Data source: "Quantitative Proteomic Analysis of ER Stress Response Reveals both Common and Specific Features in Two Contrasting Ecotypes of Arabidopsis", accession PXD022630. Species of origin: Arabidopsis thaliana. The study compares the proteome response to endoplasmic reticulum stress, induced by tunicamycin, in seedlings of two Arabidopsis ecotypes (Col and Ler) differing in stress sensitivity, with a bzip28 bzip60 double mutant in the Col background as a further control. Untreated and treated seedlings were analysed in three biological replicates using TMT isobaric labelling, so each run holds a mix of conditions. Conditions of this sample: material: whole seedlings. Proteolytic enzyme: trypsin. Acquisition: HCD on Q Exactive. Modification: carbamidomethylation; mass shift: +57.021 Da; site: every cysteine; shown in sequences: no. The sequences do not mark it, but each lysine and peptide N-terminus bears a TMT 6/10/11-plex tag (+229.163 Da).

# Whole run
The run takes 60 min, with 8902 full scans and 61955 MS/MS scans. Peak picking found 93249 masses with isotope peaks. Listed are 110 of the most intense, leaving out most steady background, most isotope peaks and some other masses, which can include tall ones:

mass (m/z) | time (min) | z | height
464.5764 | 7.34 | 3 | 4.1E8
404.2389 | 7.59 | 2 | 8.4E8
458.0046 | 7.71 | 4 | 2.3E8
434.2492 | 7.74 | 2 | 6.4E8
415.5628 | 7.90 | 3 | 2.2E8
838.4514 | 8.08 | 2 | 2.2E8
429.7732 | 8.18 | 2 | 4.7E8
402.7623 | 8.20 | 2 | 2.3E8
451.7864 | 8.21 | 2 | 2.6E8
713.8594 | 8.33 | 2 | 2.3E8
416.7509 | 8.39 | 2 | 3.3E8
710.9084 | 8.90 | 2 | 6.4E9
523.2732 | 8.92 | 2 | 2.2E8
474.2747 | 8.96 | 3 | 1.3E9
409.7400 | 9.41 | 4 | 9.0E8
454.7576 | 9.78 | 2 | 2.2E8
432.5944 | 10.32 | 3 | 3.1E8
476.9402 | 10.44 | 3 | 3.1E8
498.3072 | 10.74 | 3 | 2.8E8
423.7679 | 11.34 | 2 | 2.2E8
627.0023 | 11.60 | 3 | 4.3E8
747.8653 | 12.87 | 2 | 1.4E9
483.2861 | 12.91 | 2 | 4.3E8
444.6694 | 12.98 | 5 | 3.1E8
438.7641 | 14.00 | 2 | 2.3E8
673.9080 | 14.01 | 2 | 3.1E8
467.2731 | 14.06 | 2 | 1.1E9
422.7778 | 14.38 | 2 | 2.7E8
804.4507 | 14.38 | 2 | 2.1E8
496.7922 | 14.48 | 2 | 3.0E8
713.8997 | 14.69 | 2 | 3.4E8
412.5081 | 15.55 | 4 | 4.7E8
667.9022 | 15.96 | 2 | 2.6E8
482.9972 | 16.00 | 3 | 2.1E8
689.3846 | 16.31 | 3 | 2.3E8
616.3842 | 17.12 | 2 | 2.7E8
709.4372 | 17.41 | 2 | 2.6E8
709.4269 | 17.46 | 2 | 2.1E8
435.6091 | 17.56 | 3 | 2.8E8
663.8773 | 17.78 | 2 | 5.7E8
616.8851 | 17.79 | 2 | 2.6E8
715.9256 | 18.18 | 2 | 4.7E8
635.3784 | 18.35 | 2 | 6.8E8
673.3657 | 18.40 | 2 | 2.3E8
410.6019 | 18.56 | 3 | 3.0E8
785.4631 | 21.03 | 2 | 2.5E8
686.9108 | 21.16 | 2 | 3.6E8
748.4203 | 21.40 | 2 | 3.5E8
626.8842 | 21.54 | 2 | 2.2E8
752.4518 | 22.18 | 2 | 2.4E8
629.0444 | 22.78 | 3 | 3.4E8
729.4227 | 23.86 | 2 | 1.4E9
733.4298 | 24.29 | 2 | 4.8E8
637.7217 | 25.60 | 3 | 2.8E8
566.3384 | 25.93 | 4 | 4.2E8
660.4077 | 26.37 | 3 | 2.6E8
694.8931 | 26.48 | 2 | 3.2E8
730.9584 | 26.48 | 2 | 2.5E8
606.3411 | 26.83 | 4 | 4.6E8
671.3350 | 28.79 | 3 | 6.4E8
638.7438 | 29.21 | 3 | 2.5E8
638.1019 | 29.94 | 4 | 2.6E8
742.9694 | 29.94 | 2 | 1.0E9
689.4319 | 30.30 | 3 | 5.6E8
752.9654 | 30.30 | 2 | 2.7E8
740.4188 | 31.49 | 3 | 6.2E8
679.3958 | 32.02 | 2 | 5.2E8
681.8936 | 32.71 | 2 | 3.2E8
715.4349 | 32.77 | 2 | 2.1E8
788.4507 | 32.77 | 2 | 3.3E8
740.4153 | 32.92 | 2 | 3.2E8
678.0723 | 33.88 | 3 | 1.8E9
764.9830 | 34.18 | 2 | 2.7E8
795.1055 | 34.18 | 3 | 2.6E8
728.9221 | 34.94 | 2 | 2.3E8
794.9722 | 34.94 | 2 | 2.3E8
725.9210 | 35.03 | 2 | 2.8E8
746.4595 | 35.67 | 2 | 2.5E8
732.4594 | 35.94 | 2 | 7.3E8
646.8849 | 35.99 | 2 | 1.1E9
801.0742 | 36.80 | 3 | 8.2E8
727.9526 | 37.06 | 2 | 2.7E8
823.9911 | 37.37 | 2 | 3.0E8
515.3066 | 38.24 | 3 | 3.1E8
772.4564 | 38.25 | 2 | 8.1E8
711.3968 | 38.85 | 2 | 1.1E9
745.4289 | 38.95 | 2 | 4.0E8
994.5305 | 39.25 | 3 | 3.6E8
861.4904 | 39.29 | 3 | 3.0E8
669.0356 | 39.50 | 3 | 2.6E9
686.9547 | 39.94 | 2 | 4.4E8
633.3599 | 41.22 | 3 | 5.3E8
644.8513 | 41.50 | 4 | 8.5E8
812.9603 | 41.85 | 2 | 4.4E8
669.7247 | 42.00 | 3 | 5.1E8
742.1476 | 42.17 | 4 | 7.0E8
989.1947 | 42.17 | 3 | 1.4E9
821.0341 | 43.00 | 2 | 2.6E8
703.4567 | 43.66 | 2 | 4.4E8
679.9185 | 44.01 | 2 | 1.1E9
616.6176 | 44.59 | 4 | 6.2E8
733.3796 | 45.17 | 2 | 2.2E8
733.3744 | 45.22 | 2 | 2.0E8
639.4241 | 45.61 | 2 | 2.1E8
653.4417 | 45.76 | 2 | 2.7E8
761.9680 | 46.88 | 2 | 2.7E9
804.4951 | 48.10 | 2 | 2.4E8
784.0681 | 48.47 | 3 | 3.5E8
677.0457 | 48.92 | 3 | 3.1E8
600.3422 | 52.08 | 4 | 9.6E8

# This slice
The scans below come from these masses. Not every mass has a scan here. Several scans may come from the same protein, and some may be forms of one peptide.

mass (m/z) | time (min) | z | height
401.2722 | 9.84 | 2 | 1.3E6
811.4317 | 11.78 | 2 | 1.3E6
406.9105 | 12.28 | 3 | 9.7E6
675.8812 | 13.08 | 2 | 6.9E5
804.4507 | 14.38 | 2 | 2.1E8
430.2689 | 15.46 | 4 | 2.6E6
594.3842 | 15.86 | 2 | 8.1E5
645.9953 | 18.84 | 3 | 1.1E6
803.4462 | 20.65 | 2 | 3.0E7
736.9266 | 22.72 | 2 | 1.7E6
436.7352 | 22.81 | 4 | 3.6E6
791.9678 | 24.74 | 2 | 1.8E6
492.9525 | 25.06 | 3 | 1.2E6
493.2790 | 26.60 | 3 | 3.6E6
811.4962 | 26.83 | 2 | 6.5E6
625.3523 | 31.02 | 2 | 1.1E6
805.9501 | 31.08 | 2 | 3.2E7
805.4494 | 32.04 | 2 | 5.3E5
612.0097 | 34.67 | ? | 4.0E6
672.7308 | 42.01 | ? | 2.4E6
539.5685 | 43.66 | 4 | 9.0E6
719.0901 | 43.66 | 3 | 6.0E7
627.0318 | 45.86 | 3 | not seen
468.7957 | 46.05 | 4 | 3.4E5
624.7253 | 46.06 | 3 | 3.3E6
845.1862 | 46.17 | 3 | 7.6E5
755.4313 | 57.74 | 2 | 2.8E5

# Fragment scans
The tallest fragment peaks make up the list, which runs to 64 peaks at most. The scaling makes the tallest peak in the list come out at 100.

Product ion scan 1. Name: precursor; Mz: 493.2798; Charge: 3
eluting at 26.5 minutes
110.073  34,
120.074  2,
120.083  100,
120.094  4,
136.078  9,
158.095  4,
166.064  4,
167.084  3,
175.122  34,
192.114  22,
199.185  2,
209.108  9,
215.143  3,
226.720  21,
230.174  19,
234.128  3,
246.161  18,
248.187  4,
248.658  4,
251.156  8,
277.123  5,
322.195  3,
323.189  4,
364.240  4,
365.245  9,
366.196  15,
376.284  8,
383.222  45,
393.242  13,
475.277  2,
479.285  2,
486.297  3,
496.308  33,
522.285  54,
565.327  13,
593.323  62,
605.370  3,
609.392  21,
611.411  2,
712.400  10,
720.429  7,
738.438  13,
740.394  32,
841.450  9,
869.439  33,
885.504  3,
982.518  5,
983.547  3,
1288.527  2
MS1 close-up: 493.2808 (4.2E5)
Rank 1: YQ(deam)AFELIHAR, firm
Peak assignments: 110.073: H immonium | 120.083: F immonium | 136.078: Y immonium | 158.095: y1-NH3 | 175.122: y1 | 192.114: y3++ | 209.108: internal HA | 230.174: tag ion | 246.161: y2 | 248.658: y4++ | 251.156: internal IH | 277.123: internal FE | 322.195: internal IHA | 364.240: internal LIH | 365.245: a1 | 366.196: y3-NH3 | 383.222: y3 | 393.242: b1 | 479.285: y4-NH3 | 496.308: y4 | 522.285: b2 | 565.327: a3 | 593.323: b3 | 609.392: y5 | 712.400: a4 | 720.429: y6-H2O | 738.438: y6 | 740.394: b4 | 841.450: a5 | 869.439: b5 | 885.504: y7 | 982.518: b6

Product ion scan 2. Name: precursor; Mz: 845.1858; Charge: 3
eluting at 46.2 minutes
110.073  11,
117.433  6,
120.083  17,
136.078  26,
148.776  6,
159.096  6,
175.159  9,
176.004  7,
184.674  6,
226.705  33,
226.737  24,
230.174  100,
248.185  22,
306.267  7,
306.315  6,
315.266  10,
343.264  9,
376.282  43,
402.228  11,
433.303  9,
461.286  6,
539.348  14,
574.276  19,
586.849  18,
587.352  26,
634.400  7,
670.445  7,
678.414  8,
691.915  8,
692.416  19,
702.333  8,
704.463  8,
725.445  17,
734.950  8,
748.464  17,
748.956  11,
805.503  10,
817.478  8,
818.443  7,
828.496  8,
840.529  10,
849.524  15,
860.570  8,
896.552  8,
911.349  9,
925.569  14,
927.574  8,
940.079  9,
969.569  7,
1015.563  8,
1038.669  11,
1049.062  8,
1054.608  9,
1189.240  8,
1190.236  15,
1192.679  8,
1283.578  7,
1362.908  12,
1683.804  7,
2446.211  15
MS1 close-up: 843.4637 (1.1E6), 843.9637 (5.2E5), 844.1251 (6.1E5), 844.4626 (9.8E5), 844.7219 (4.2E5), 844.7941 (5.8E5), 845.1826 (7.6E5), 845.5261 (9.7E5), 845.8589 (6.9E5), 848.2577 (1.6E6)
Rank 1: GDGDQIKPLILSLSVYK, firm
Peak assignments: 136.078: Y immonium | 230.174: tag ion | 376.282: y1 | 402.228: b2 | 539.348: y2 | 574.276: b4 | 586.849: b7++ | 587.352: b7++ M+1 | 691.915: b9++ | 702.333: b5 | 725.445: y4 | 748.464: b10++ | 748.956: b10++ M+1 | 896.552: b13-NH3++ | 925.569: y6 | 940.079: b14-NH3++ | 1038.669: y7

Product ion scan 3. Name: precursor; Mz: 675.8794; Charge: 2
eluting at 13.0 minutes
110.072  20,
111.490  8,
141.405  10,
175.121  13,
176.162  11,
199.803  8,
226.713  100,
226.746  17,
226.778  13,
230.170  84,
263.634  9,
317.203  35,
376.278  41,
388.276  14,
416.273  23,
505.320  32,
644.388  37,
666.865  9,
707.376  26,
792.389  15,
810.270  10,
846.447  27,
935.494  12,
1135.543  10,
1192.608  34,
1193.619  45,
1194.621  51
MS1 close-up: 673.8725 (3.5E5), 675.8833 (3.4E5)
Rank 1: SVLDSDEK, good
Peak assignments: 230.170: tag ion | 317.203: b1 | 376.278: y1 | 388.276: a2 | 416.273: b2 | 505.320: y2 | 644.388: b4 | 707.376: y4 | 846.447: b6 | 935.494: y6

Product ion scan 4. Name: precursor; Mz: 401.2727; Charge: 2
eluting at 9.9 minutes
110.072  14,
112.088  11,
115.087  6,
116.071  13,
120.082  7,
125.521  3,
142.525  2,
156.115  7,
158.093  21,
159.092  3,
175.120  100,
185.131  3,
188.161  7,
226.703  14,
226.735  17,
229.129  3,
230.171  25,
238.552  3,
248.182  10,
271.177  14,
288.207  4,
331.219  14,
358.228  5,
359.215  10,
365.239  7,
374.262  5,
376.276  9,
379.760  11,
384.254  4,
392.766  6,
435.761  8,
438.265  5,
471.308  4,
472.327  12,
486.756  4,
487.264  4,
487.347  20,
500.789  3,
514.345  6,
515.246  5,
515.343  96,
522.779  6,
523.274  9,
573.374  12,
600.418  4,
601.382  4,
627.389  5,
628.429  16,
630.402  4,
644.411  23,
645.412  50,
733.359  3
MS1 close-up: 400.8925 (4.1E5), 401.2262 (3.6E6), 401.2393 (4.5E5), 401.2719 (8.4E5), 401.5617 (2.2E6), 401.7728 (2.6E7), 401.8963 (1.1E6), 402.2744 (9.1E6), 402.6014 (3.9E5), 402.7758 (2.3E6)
Rank 1: unidentified

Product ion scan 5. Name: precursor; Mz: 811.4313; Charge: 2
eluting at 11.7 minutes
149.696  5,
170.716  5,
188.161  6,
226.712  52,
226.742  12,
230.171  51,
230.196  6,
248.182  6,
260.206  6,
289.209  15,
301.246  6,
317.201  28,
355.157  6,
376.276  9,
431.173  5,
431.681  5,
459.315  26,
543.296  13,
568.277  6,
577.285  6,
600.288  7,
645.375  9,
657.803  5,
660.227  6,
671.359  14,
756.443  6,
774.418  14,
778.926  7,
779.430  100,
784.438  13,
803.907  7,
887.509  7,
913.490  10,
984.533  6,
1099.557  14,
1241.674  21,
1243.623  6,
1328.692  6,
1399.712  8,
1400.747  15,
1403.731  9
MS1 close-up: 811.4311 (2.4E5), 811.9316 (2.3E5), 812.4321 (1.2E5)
Rank 1: SPEQIEADM(ox)K, good
Peak assignments: 230.171: tag ion | 289.209: a1 | 317.201: b1 | 355.157: internal PEQ | 376.276: y1 | 459.315: y2-CH4SO | 543.296: b3 | 645.375: y4-CH4SO | 671.359: b4 | 756.443: a5 | 774.418: y5-CH4SO | 779.430: p-CH4SO++ | 784.438: b5 | 887.509: y6-CH4SO | 913.490: b6 | 984.533: b7 | 1099.557: b8 | 1241.674: y9-CH4SO

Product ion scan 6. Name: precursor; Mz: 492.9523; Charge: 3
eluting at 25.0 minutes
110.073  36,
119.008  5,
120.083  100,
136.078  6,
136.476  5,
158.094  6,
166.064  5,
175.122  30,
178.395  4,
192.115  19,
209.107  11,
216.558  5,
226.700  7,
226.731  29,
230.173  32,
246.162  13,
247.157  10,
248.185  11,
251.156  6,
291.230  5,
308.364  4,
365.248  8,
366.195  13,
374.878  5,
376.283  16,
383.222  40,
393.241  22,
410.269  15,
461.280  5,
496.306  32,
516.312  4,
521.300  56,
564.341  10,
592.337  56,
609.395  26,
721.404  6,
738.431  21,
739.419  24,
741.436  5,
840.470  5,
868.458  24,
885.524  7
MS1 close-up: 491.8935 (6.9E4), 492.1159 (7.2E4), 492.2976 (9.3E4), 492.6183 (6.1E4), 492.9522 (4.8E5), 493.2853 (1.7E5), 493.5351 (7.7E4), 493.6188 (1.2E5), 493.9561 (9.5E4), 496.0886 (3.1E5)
Relative to scan 1, the neutral mass is about 0.98 Da lighter. Recurring here: that scan's y1, y2, y3, y3++, y4, y5, y6 and y7. Shifted by that mass: that scan's b2 to 521.300, b3 to 592.337, b4 to 739.419, b5 to 868.458.
Rank 1: YQAFELIHAR, firm
Peak assignments: 110.073: H immonium | 120.083: F immonium | 136.078: Y immonium | 158.094: y1-NH3 | 175.122: y1 | 192.115: y3++ | 209.107: internal HA | 230.173: tag ion | 246.162: y2 | 251.156: internal IH | 365.248: a1 | 366.195: y3-NH3 | 383.222: y3 | 393.241: b1 | 496.306: y4 | 521.300: b2 | 564.341: a3 | 592.337: b3 | 609.395: y5 | 721.404: b4-H2O | 738.431: y6 | 739.419: b4 | 840.470: a5 | 868.458: b5 | 885.524: y7

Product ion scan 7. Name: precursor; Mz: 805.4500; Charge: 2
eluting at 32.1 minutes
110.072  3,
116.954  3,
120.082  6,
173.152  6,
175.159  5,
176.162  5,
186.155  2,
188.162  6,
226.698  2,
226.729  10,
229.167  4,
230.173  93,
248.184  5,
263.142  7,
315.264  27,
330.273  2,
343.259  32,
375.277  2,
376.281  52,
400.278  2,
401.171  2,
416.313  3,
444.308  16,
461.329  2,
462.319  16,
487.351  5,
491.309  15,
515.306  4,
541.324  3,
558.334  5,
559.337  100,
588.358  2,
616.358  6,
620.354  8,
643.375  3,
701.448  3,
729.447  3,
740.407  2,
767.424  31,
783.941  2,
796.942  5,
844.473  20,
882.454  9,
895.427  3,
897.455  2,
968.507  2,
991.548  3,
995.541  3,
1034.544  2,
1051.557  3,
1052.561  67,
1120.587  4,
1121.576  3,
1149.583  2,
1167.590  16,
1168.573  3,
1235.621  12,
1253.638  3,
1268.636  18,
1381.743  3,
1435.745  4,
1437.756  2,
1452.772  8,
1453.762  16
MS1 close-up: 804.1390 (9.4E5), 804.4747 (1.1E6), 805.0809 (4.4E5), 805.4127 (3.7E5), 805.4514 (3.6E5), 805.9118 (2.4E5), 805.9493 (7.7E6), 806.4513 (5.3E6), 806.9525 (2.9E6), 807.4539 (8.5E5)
Rank 1: ITNGLDFEDK, firm
Peak assignments: 120.082: F immonium | 230.173: tag ion | 315.264: a1 | 343.259: b1 | 376.281: y1 | 416.313: a2 | 444.308: b2 | 491.309: y2 | 541.324: b3-NH3 | 620.354: y3 | 767.424: y4 | 796.942: p-NH3++ | 882.454: y5 | 995.541: y6 | 1034.544: y7-H2O | 1052.561: y7 | 1149.583: y8-NH3

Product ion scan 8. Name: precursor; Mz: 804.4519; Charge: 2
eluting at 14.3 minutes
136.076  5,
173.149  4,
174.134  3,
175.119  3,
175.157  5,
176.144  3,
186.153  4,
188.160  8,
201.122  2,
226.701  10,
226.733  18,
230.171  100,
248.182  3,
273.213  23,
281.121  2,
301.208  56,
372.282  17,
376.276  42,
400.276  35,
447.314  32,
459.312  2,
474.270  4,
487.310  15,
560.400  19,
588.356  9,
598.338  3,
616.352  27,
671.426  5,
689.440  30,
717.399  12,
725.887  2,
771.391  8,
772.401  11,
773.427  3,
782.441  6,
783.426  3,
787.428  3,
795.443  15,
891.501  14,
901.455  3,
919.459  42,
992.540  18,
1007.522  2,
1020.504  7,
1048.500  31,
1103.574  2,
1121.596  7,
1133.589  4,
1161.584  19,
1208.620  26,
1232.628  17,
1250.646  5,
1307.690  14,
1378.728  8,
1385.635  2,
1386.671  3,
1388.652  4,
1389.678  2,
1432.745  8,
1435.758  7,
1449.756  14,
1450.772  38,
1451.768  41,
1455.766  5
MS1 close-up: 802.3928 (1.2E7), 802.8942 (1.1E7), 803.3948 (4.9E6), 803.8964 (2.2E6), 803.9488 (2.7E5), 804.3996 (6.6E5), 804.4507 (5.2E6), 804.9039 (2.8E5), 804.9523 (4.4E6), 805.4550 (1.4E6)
Rank 1: AVSETSDELAK, firm
Peak assignments: 230.171: tag ion | 273.213: a1 | 301.208: b1 | 372.282: a2 | 376.276: y1 | 400.276: b2 | 447.314: y2 | 459.312: a3 | 487.310: b3 | 560.400: y3 | 588.356: a4 | 598.338: b4-H2O | 616.352: b4 | 671.426: y4-H2O | 689.440: y4 | 717.399: b5 | 795.443: p-H2O++ | 891.501: y6 | 901.455: b7-H2O | 919.459: b7 | 992.540: y7 | 1020.504: a8 | 1048.500: b8 | 1103.574: y8-H2O | 1121.596: y8 | 1133.589: a9 | 1161.584: b9 | 1208.620: y9 | 1232.628: b10 | 1307.690: y10

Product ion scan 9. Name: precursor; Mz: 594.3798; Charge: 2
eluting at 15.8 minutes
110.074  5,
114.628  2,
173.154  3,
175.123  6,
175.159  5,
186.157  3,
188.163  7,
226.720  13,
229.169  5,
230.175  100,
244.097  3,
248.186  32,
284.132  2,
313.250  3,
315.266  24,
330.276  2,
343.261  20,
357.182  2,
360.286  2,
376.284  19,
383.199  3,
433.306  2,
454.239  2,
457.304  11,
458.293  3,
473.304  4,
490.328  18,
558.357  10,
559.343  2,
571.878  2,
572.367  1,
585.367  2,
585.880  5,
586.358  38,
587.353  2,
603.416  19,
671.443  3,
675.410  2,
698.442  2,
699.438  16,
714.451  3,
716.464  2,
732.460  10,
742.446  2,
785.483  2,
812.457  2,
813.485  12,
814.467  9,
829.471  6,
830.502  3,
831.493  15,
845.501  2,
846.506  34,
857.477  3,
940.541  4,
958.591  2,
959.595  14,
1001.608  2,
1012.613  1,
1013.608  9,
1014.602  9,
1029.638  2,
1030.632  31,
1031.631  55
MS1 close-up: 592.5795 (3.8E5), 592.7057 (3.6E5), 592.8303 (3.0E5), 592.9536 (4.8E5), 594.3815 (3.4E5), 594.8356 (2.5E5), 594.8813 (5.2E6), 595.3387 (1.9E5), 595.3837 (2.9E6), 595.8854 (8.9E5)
Rank 1: IGGQINK, good
Peak assignments: 230.175: tag ion | 315.266: a1 | 343.261: b1 | 376.284: y1 | 457.304: b3 | 473.304: y2-NH3 | 490.328: y2 | 585.367: b4 | 585.880: p-NH3++ | 603.416: y3 | 714.451: y4-NH3

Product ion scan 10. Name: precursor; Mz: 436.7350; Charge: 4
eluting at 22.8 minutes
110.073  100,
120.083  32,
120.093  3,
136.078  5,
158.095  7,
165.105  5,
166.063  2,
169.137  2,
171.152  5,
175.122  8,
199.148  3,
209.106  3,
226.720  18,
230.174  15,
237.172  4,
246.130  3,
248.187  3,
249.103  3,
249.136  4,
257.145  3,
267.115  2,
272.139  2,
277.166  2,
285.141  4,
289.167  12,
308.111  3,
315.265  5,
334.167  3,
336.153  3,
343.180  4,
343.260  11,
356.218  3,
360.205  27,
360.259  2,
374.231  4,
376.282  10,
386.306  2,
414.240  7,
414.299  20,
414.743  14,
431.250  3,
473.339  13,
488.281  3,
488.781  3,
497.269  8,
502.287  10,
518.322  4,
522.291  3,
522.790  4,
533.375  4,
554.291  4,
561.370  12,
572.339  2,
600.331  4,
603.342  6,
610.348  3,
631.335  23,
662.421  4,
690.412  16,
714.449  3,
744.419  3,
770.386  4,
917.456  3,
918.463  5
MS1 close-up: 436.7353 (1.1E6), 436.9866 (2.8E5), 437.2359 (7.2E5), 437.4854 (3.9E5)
Rank 1: LAFEHFCIHAGGR, firm
Peak assignments: 110.073: H immonium | 120.083: F immonium | 158.095: y1-NH3 | 175.122: y1 | 209.106: internal HA | 230.174: tag ion | 249.103: internal EH-H2O | 249.136: y5++ | 257.145: internal HF-CO | 267.115: internal EH | 272.139: y3-NH3 | 285.141: internal HF | 289.167: y3 | 308.111: internal FC | 315.265: a1 | 343.180: y4-NH3 | 343.260: b1 | 360.205: y4 | 386.306: a2 | 414.240: b5++ | 414.299: b2 | 497.269: y5 | 533.375: a3 | 561.370: b3 | 610.348: y6 | 662.421: a4 | 690.412: b4 | 770.386: y7 | 917.456: y8

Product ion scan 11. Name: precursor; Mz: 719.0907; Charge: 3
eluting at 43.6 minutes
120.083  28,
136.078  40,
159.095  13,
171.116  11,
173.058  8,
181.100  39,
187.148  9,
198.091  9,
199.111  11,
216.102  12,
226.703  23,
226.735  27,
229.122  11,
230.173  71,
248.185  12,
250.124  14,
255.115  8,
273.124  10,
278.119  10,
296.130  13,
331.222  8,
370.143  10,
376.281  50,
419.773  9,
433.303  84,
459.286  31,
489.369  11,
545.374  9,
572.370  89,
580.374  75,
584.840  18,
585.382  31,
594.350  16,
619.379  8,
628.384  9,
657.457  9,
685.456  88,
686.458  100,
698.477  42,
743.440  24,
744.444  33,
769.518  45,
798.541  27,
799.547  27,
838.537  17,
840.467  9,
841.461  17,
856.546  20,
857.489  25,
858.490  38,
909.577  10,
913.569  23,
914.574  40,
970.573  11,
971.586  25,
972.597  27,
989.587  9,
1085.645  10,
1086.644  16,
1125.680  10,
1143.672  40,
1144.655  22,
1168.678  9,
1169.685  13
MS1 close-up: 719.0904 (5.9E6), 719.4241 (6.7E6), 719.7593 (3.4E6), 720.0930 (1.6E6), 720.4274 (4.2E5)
Rank 1: TGALLLDGNTLNYFGK, firm
Peak assignments: 120.083: F immonium | 136.078: Y immonium | 230.173: tag ion | 255.115: internal GNT-H2O | 273.124: internal GNT | 331.222: b1 | 376.281: y1 | 433.303: y2 | 459.286: b3 | 572.370: b4 | 580.374: y3 | 657.457: a5 | 685.456: b5 | 743.440: y4 | 798.541: b6 | 799.547: b6 M+1 | 857.489: y5 | 913.569: b7

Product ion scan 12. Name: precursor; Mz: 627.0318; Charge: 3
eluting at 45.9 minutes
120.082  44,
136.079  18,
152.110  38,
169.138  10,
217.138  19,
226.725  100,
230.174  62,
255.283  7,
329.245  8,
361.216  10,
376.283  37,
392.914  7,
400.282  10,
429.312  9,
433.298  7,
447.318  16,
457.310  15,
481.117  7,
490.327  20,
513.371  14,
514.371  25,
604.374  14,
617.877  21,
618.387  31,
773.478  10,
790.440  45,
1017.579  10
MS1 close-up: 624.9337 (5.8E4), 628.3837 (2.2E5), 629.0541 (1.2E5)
Rank 1: NLFADLNPFQNK, good
Peak assignments: 120.082: F immonium | 230.174: tag ion | 376.283: y1 | 429.312: a2 | 457.310: b2 | 490.327: y2 | 604.374: b3 | 618.387: y3 | 790.440: b5 | 1017.579: b7

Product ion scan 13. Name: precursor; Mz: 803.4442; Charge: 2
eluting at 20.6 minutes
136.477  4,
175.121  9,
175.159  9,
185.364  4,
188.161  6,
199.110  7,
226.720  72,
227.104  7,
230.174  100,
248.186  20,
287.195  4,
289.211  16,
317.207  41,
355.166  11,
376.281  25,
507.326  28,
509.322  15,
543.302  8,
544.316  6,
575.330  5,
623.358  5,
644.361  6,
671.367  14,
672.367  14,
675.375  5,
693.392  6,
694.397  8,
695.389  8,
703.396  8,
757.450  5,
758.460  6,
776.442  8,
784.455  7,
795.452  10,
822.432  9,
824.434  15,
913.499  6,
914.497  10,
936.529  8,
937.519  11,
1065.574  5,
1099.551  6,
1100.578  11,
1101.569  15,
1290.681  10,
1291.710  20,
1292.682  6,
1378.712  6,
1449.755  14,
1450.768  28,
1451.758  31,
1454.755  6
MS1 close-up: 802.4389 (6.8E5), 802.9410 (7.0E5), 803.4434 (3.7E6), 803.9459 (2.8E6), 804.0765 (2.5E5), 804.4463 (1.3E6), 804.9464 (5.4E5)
Compared with scan 5, the neutral mass is about 15.97 Da lighter. Shared peaks include scan 5's b1, b3, b4, b5, b6, b8 and y1.
Rank 1: SPEQIEADMK, firm
Peak assignments: 230.174: tag ion | 289.211: a1 | 317.207: b1 | 355.166: internal PEQ | 376.281: y1 | 507.326: y2 | 543.302: b3 | 671.367: b4 | 675.375: y4-H2O | 693.392: y4 | 784.455: b5 | 822.432: y5 | 913.499: b6 | 1099.551: b8

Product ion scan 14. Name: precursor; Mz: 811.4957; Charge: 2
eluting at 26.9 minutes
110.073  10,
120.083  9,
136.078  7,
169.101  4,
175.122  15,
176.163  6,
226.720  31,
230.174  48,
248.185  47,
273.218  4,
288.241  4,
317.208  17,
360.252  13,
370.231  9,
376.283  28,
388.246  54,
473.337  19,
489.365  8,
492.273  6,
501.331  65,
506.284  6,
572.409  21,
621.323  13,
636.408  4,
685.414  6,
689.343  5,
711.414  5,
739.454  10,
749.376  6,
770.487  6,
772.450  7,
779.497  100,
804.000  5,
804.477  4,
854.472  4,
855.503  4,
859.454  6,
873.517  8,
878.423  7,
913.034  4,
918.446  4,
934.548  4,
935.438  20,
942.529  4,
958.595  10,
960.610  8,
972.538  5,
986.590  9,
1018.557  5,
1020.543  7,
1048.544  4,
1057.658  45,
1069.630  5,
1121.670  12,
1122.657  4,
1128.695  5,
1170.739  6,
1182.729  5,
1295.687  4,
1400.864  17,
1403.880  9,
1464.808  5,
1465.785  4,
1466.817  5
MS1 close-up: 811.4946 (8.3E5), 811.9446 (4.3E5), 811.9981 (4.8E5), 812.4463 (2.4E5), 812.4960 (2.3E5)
Rank 1: SALPSSTIM(ox)IK, firm
Peak assignments: 230.174: tag ion | 317.208: b1 | 360.252: a2 | 370.231: b2-H2O | 376.283: y1 | 388.246: b2 | 473.337: a3 | 489.365: y2 | 501.331: b3 | 572.409: y3-CH4SO | 636.408: y3 | 685.414: b5 | 772.450: b6 | 779.497: p-CH4SO++ | 855.503: b7-H2O | 873.517: b7 | 958.595: a8 | 960.610: y7-CH4SO | 986.590: b8 | 1057.658: y8-CH4SO | 1069.630: b9-CH4SO | 1121.670: y8 | 1122.657: y8 M+1 | 1170.739: y9-CH4SO | 1182.729: b10-CH4SO

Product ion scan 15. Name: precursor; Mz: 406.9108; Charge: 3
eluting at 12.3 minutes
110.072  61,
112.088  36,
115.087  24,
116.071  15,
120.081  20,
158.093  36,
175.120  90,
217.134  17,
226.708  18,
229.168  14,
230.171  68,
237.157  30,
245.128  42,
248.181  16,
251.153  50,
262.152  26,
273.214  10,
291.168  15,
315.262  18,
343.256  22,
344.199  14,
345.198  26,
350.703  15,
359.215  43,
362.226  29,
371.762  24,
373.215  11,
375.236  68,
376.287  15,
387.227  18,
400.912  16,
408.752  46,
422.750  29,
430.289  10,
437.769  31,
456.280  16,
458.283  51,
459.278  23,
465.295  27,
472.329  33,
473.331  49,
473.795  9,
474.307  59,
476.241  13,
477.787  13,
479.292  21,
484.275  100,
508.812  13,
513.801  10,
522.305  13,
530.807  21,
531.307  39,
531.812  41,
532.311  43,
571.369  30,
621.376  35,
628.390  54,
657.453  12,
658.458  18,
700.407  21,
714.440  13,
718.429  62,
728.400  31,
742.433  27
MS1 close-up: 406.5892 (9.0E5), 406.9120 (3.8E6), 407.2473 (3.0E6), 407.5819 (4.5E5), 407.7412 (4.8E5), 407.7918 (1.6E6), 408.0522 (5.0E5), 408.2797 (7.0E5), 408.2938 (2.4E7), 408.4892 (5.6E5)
Rank 1: DRPFVLSR, good
Peak assignments: 112.088: R-NH3 immonium | 120.081: F immonium | 158.093: y1-NH3 | 175.120: y1 | 230.171: tag ion | 245.128: y2-NH3 | 251.153: b2++ | 262.152: y2 | 291.168: b3-NH3++ | 344.199: internal PFV | 345.198: b1 | 373.215: b4++ | 375.236: y3 | 400.912: p-H2O+++ | 422.750: b5++ | 437.769: y7++ | 474.307: y4 | 479.292: b6++ | 484.275: b2-NH3 | 513.801: b7-H2O++ | 621.376: y5 | 718.429: y6 | 728.400: b4-NH3

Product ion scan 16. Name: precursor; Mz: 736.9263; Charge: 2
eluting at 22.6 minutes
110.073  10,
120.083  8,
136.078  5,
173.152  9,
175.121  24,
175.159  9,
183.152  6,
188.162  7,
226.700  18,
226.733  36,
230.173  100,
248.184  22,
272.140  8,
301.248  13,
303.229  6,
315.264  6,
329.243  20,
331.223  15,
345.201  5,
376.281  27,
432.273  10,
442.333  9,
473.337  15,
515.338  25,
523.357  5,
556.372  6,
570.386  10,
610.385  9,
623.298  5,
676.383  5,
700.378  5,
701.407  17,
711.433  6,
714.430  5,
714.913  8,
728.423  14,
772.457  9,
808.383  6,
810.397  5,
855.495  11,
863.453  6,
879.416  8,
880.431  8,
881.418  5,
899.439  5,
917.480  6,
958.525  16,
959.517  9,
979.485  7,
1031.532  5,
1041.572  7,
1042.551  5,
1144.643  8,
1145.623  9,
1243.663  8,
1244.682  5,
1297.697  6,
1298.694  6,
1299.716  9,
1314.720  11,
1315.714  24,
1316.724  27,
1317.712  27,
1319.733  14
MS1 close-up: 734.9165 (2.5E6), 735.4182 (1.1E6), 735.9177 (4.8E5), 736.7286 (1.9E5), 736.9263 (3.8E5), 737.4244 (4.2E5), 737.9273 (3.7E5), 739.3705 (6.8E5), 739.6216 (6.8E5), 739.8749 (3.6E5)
Rank 1: TTWGSTSFK, firm
Peak assignments: 120.083: F immonium | 230.173: tag ion | 303.229: a1 | 331.223: b1 | 376.281: y1 | 432.273: b2 | 523.357: y2 | 610.385: y3 | 711.433: y4 | 855.495: y6 | 863.453: b6 | 1041.572: y7

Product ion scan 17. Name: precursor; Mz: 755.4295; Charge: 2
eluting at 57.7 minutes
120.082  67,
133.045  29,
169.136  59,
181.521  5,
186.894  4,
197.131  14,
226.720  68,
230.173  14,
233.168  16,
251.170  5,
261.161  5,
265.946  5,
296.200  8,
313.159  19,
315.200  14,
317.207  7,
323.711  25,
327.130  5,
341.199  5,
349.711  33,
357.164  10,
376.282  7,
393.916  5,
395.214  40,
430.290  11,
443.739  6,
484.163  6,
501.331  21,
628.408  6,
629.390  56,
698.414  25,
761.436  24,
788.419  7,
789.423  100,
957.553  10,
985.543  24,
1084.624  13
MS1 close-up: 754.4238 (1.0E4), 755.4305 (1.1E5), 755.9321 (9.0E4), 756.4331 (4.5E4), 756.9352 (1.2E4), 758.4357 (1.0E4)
Rank 1: SIAQCPVVLFF, firm
Peak assignments: 120.082: F immonium | 133.045: C(cam) immonium | 169.136: internal PV-CO | 197.131: internal PV | 230.173: tag ion | 233.168: internal LF-CO | 261.161: internal LF | 296.200: internal PVV | 313.159: y2 | 317.207: b1 | 357.164: internal CPV | 430.290: b2 | 501.331: b3 | 629.390: b4 | 761.436: a5 | 789.423: b5 | 957.553: a7 | 985.543: b7 | 1084.624: b8

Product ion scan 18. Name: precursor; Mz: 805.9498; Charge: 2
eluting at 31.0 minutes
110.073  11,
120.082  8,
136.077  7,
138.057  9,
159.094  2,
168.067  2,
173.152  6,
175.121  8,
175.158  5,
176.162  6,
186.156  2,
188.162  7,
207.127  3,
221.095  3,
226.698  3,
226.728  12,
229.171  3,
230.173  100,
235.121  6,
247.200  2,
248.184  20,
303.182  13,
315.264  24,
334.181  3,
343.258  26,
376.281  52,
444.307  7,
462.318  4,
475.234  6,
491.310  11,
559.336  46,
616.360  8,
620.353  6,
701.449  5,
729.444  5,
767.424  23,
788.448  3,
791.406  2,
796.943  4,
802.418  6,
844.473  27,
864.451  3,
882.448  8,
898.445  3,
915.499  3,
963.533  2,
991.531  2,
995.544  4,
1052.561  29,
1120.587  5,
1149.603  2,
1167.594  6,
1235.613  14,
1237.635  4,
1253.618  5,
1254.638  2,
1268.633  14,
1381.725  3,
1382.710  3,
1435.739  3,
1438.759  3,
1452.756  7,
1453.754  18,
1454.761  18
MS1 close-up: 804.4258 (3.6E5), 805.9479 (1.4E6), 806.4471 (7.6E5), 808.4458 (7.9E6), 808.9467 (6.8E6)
Compared with scan 7, the neutral mass is about 1.00 Da heavier. The peaks in common include that scan's b2, y1, y2, y3, y4, y5, y6 and y7.
Rank 1: ITN(deam)GLDFEDK, firm
Peak assignments: 120.082: F immonium | 230.173: tag ion | 315.264: a1 | 343.258: b1 | 376.281: y1 | 444.307: b2 | 491.310: y2 | 559.336: b3 | 616.360: b4 | 620.353: y3 | 701.449: a5 | 729.444: b5 | 767.424: y4 | 796.943: p-H2O++ | 844.473: b6 | 864.451: y5-H2O | 882.448: y5 | 995.544: y6 | 1052.561: y7 | 1120.587: b8 | 1167.594: y8 | 1235.613: b9 | 1268.633: y9

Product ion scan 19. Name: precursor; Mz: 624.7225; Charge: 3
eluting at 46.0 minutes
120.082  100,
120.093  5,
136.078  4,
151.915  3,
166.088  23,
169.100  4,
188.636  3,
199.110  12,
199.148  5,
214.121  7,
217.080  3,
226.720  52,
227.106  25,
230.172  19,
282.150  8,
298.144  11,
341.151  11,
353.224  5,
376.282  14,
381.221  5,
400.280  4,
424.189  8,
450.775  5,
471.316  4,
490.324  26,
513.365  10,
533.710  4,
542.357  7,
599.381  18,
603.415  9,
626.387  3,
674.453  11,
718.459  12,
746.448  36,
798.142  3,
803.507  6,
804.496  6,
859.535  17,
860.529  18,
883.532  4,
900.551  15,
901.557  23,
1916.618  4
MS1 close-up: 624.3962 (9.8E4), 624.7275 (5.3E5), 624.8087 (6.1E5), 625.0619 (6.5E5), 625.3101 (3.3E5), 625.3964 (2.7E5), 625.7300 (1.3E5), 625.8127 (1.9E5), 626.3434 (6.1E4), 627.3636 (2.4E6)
Rank 1: LGAAGFIIPEALNK, firm
Peak assignments: 120.082: F immonium | 199.110: internal PE-CO | 227.106: internal PE | 230.172: tag ion | 298.144: internal PEA | 376.282: y1 | 400.280: b2 | 450.775: y6++ | 471.316: b3 | 490.324: y2 | 542.357: b4 | 599.381: b5 | 603.415: y3 | 674.453: y4 | 718.459: a6 | 746.448: b6 | 803.507: y5 | 859.535: b7 | 860.529: b7 M+1 | 883.532: y6-NH3 | 900.551: y6

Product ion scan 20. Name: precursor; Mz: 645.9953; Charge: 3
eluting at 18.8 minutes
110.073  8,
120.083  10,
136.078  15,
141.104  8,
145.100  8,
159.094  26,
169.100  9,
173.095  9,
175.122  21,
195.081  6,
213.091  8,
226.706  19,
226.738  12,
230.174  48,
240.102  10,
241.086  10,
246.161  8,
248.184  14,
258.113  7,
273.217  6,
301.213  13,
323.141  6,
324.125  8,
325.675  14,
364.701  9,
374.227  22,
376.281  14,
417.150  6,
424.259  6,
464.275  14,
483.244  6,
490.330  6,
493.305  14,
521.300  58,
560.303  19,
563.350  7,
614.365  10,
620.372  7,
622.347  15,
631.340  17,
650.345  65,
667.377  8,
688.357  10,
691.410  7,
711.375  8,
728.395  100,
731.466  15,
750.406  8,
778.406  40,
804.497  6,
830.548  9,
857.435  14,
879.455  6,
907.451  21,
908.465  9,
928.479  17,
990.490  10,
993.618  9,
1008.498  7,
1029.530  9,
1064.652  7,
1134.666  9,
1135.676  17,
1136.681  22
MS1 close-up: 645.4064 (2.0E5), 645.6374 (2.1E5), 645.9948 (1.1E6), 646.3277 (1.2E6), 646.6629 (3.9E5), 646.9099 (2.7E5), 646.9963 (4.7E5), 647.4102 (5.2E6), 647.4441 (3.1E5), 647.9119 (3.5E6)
Rank 1: SGFEQETAEPAWQAR, firm
Peak assignments: 120.083: F immonium | 141.104: internal PA-CO | 145.100: internal TA-CO | 159.094: W immonium | 169.100: internal PA | 173.095: internal TA | 175.122: y1 | 230.174: tag ion | 240.102: internal EQ-H2O | 246.161: y2 | 258.113: internal EQ | 364.701: y6++ | 374.227: b2 | 483.244: internal PAWQ | 493.305: a3 | 521.300: b3 | 560.303: y4 | 622.347: a4 | 631.340: y5 | 650.345: b4 | 711.375: y6-NH3 | 728.395: y6 | 750.406: a5 | 778.406: b5 | 857.435: y7 | 879.455: a6 | 907.451: b6 | 908.465: b6 M+1 | 928.479: y8 | 990.490: b7-H2O | 1008.498: b7 | 1029.530: y9

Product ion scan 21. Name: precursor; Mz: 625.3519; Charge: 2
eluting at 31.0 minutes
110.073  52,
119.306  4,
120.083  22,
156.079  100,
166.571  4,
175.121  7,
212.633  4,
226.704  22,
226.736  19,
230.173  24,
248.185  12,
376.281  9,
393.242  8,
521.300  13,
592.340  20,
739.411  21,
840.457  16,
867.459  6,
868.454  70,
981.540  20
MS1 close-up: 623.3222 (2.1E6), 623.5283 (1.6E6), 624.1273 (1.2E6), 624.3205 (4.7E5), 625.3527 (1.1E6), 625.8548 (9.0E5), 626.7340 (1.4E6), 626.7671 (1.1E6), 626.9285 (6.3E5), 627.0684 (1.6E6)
Relative to scan 6, this peptide measures about 227.15 Da lighter. The peaks in common include scan 6's b1, b2, b3, b4 and b5. Moved by the same mass: that scan's y3 to 156.079 (y1 here).
Rank 1: YQAFELIH, firm
Peak assignments: 110.073: H immonium | 120.083: F immonium | 156.079: y1 | 230.173: tag ion | 393.242: b1 | 521.300: b2 | 592.340: b3 | 739.411: b4 | 840.457: a5 | 868.454: b5 | 981.540: b6

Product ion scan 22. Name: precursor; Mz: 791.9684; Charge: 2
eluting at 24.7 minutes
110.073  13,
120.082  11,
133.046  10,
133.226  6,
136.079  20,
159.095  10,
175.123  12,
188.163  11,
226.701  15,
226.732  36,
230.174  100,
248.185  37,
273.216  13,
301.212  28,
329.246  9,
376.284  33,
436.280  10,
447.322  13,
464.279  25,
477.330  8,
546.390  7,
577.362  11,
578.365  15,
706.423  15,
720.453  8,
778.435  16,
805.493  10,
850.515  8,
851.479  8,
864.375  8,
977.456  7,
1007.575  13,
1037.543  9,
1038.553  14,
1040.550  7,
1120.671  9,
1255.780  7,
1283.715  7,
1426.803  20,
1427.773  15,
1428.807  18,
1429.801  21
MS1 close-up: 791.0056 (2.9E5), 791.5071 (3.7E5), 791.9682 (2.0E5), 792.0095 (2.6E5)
Rank 1: AYLSNVCVAK, firm
Peak assignments: 133.046: C(cam) immonium | 136.079: Y immonium | 230.174: tag ion | 273.216: a1 | 301.212: b1 | 376.284: y1 | 436.280: a2 | 447.322: y2 | 464.279: b2 | 546.390: y3 | 577.362: b3 | 706.423: y4 | 778.435: b5 | 805.493: y5 | 1037.543: b7

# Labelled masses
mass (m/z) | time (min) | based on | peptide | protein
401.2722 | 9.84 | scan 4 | unassigned | -
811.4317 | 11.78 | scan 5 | SPEQIEADM(ox)K | CLPR4
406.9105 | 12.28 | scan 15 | DRPFVLSR | PSL5
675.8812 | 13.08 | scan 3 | SVLDSDEK | hypothetical protein (A0A178URH7)
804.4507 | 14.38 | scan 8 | AVSETSDELAK | LHCB5
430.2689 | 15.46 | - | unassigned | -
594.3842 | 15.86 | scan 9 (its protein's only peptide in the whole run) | IGGQINK | RNase H type-1 domain-containing protein (A0MFC6) (rests on one peptide)
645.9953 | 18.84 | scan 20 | SGFEQETAEPAWQAR | GNAT7
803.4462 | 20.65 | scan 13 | SPEQIEADMK | CLPR4
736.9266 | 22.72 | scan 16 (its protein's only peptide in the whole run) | TTWGSTSFK | Amidase family protein (F4K6N3) (rests on one peptide)
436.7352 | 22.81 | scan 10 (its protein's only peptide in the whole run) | LAFEHFCIHAGGR | KCS11 (or a close relative) (rests on one peptide)
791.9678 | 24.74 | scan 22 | AYLSNVCVAK | GNAT7
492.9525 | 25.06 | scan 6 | YQAFELIHAR | LHCB5
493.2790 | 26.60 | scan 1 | YQ(deam)AFELIHAR | LHCB5
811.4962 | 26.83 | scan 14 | SALPSSTIM(ox)IK | CLPR4
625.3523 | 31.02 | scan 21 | YQAFELIH | LHCB5
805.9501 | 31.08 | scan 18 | ITN(deam)GLDFEDK | LHCB5
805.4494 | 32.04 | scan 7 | ITNGLDFEDK | LHCB5
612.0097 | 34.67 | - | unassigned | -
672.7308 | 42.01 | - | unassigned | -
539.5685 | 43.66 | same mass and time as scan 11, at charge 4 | TGALLLDGNTLNYFGK | LHCB5
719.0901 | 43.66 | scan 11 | TGALLLDGNTLNYFGK | LHCB5
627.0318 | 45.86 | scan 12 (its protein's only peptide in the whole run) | NLFADLNPFQNK | EDR1 (rests on one peptide)
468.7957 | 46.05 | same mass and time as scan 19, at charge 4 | LGAAGFIIPEALNK | LHCB5
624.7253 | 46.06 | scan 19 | LGAAGFIIPEALNK | LHCB5
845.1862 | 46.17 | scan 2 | GDGDQIKPLILSLSVYK | PSL5
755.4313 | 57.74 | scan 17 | SIAQCPVVLFF | hypothetical protein (A0A178URH7)

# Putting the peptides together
- Scans 1, 6, 7, 8, 11, 18, 19 and 21: 6 peptides of Chlorophyll a-b binding protein CP26, chloroplastic (LHCB5, Q9XF89). These scans cover residues 51-61, 110-119, 123-136, 150-165 and 190-199 of its 280 residues.
- Scans 2 and 15: 2 peptides of Probable glucan 1,3-alpha-glucosidase (PSL5, Q9FN05). These scans cover residues 72-88 and 565-572 of its 921 residues.
- Scans 3 and 17: 2 peptides of hypothetical protein (At5g07900, A0A178URH7). These scans cover residues 182-189 and 331-341 of its 405 residues.
- Scans 5, 13 and 14: 2 peptides of ATP-dependent Clp protease proteolytic subunit-related protein 4, chloroplastic (CLPR4, Q8LB10). These scans cover residues 207-217 and 255-264 of its 305 residues.
- Scans 20 and 22: 2 peptides of GCN5-related N-acetyltransferase 7, chloroplastic (GNAT7, Q94AC8). These scans cover residues 184-193 and 238-252 of its 274 residues.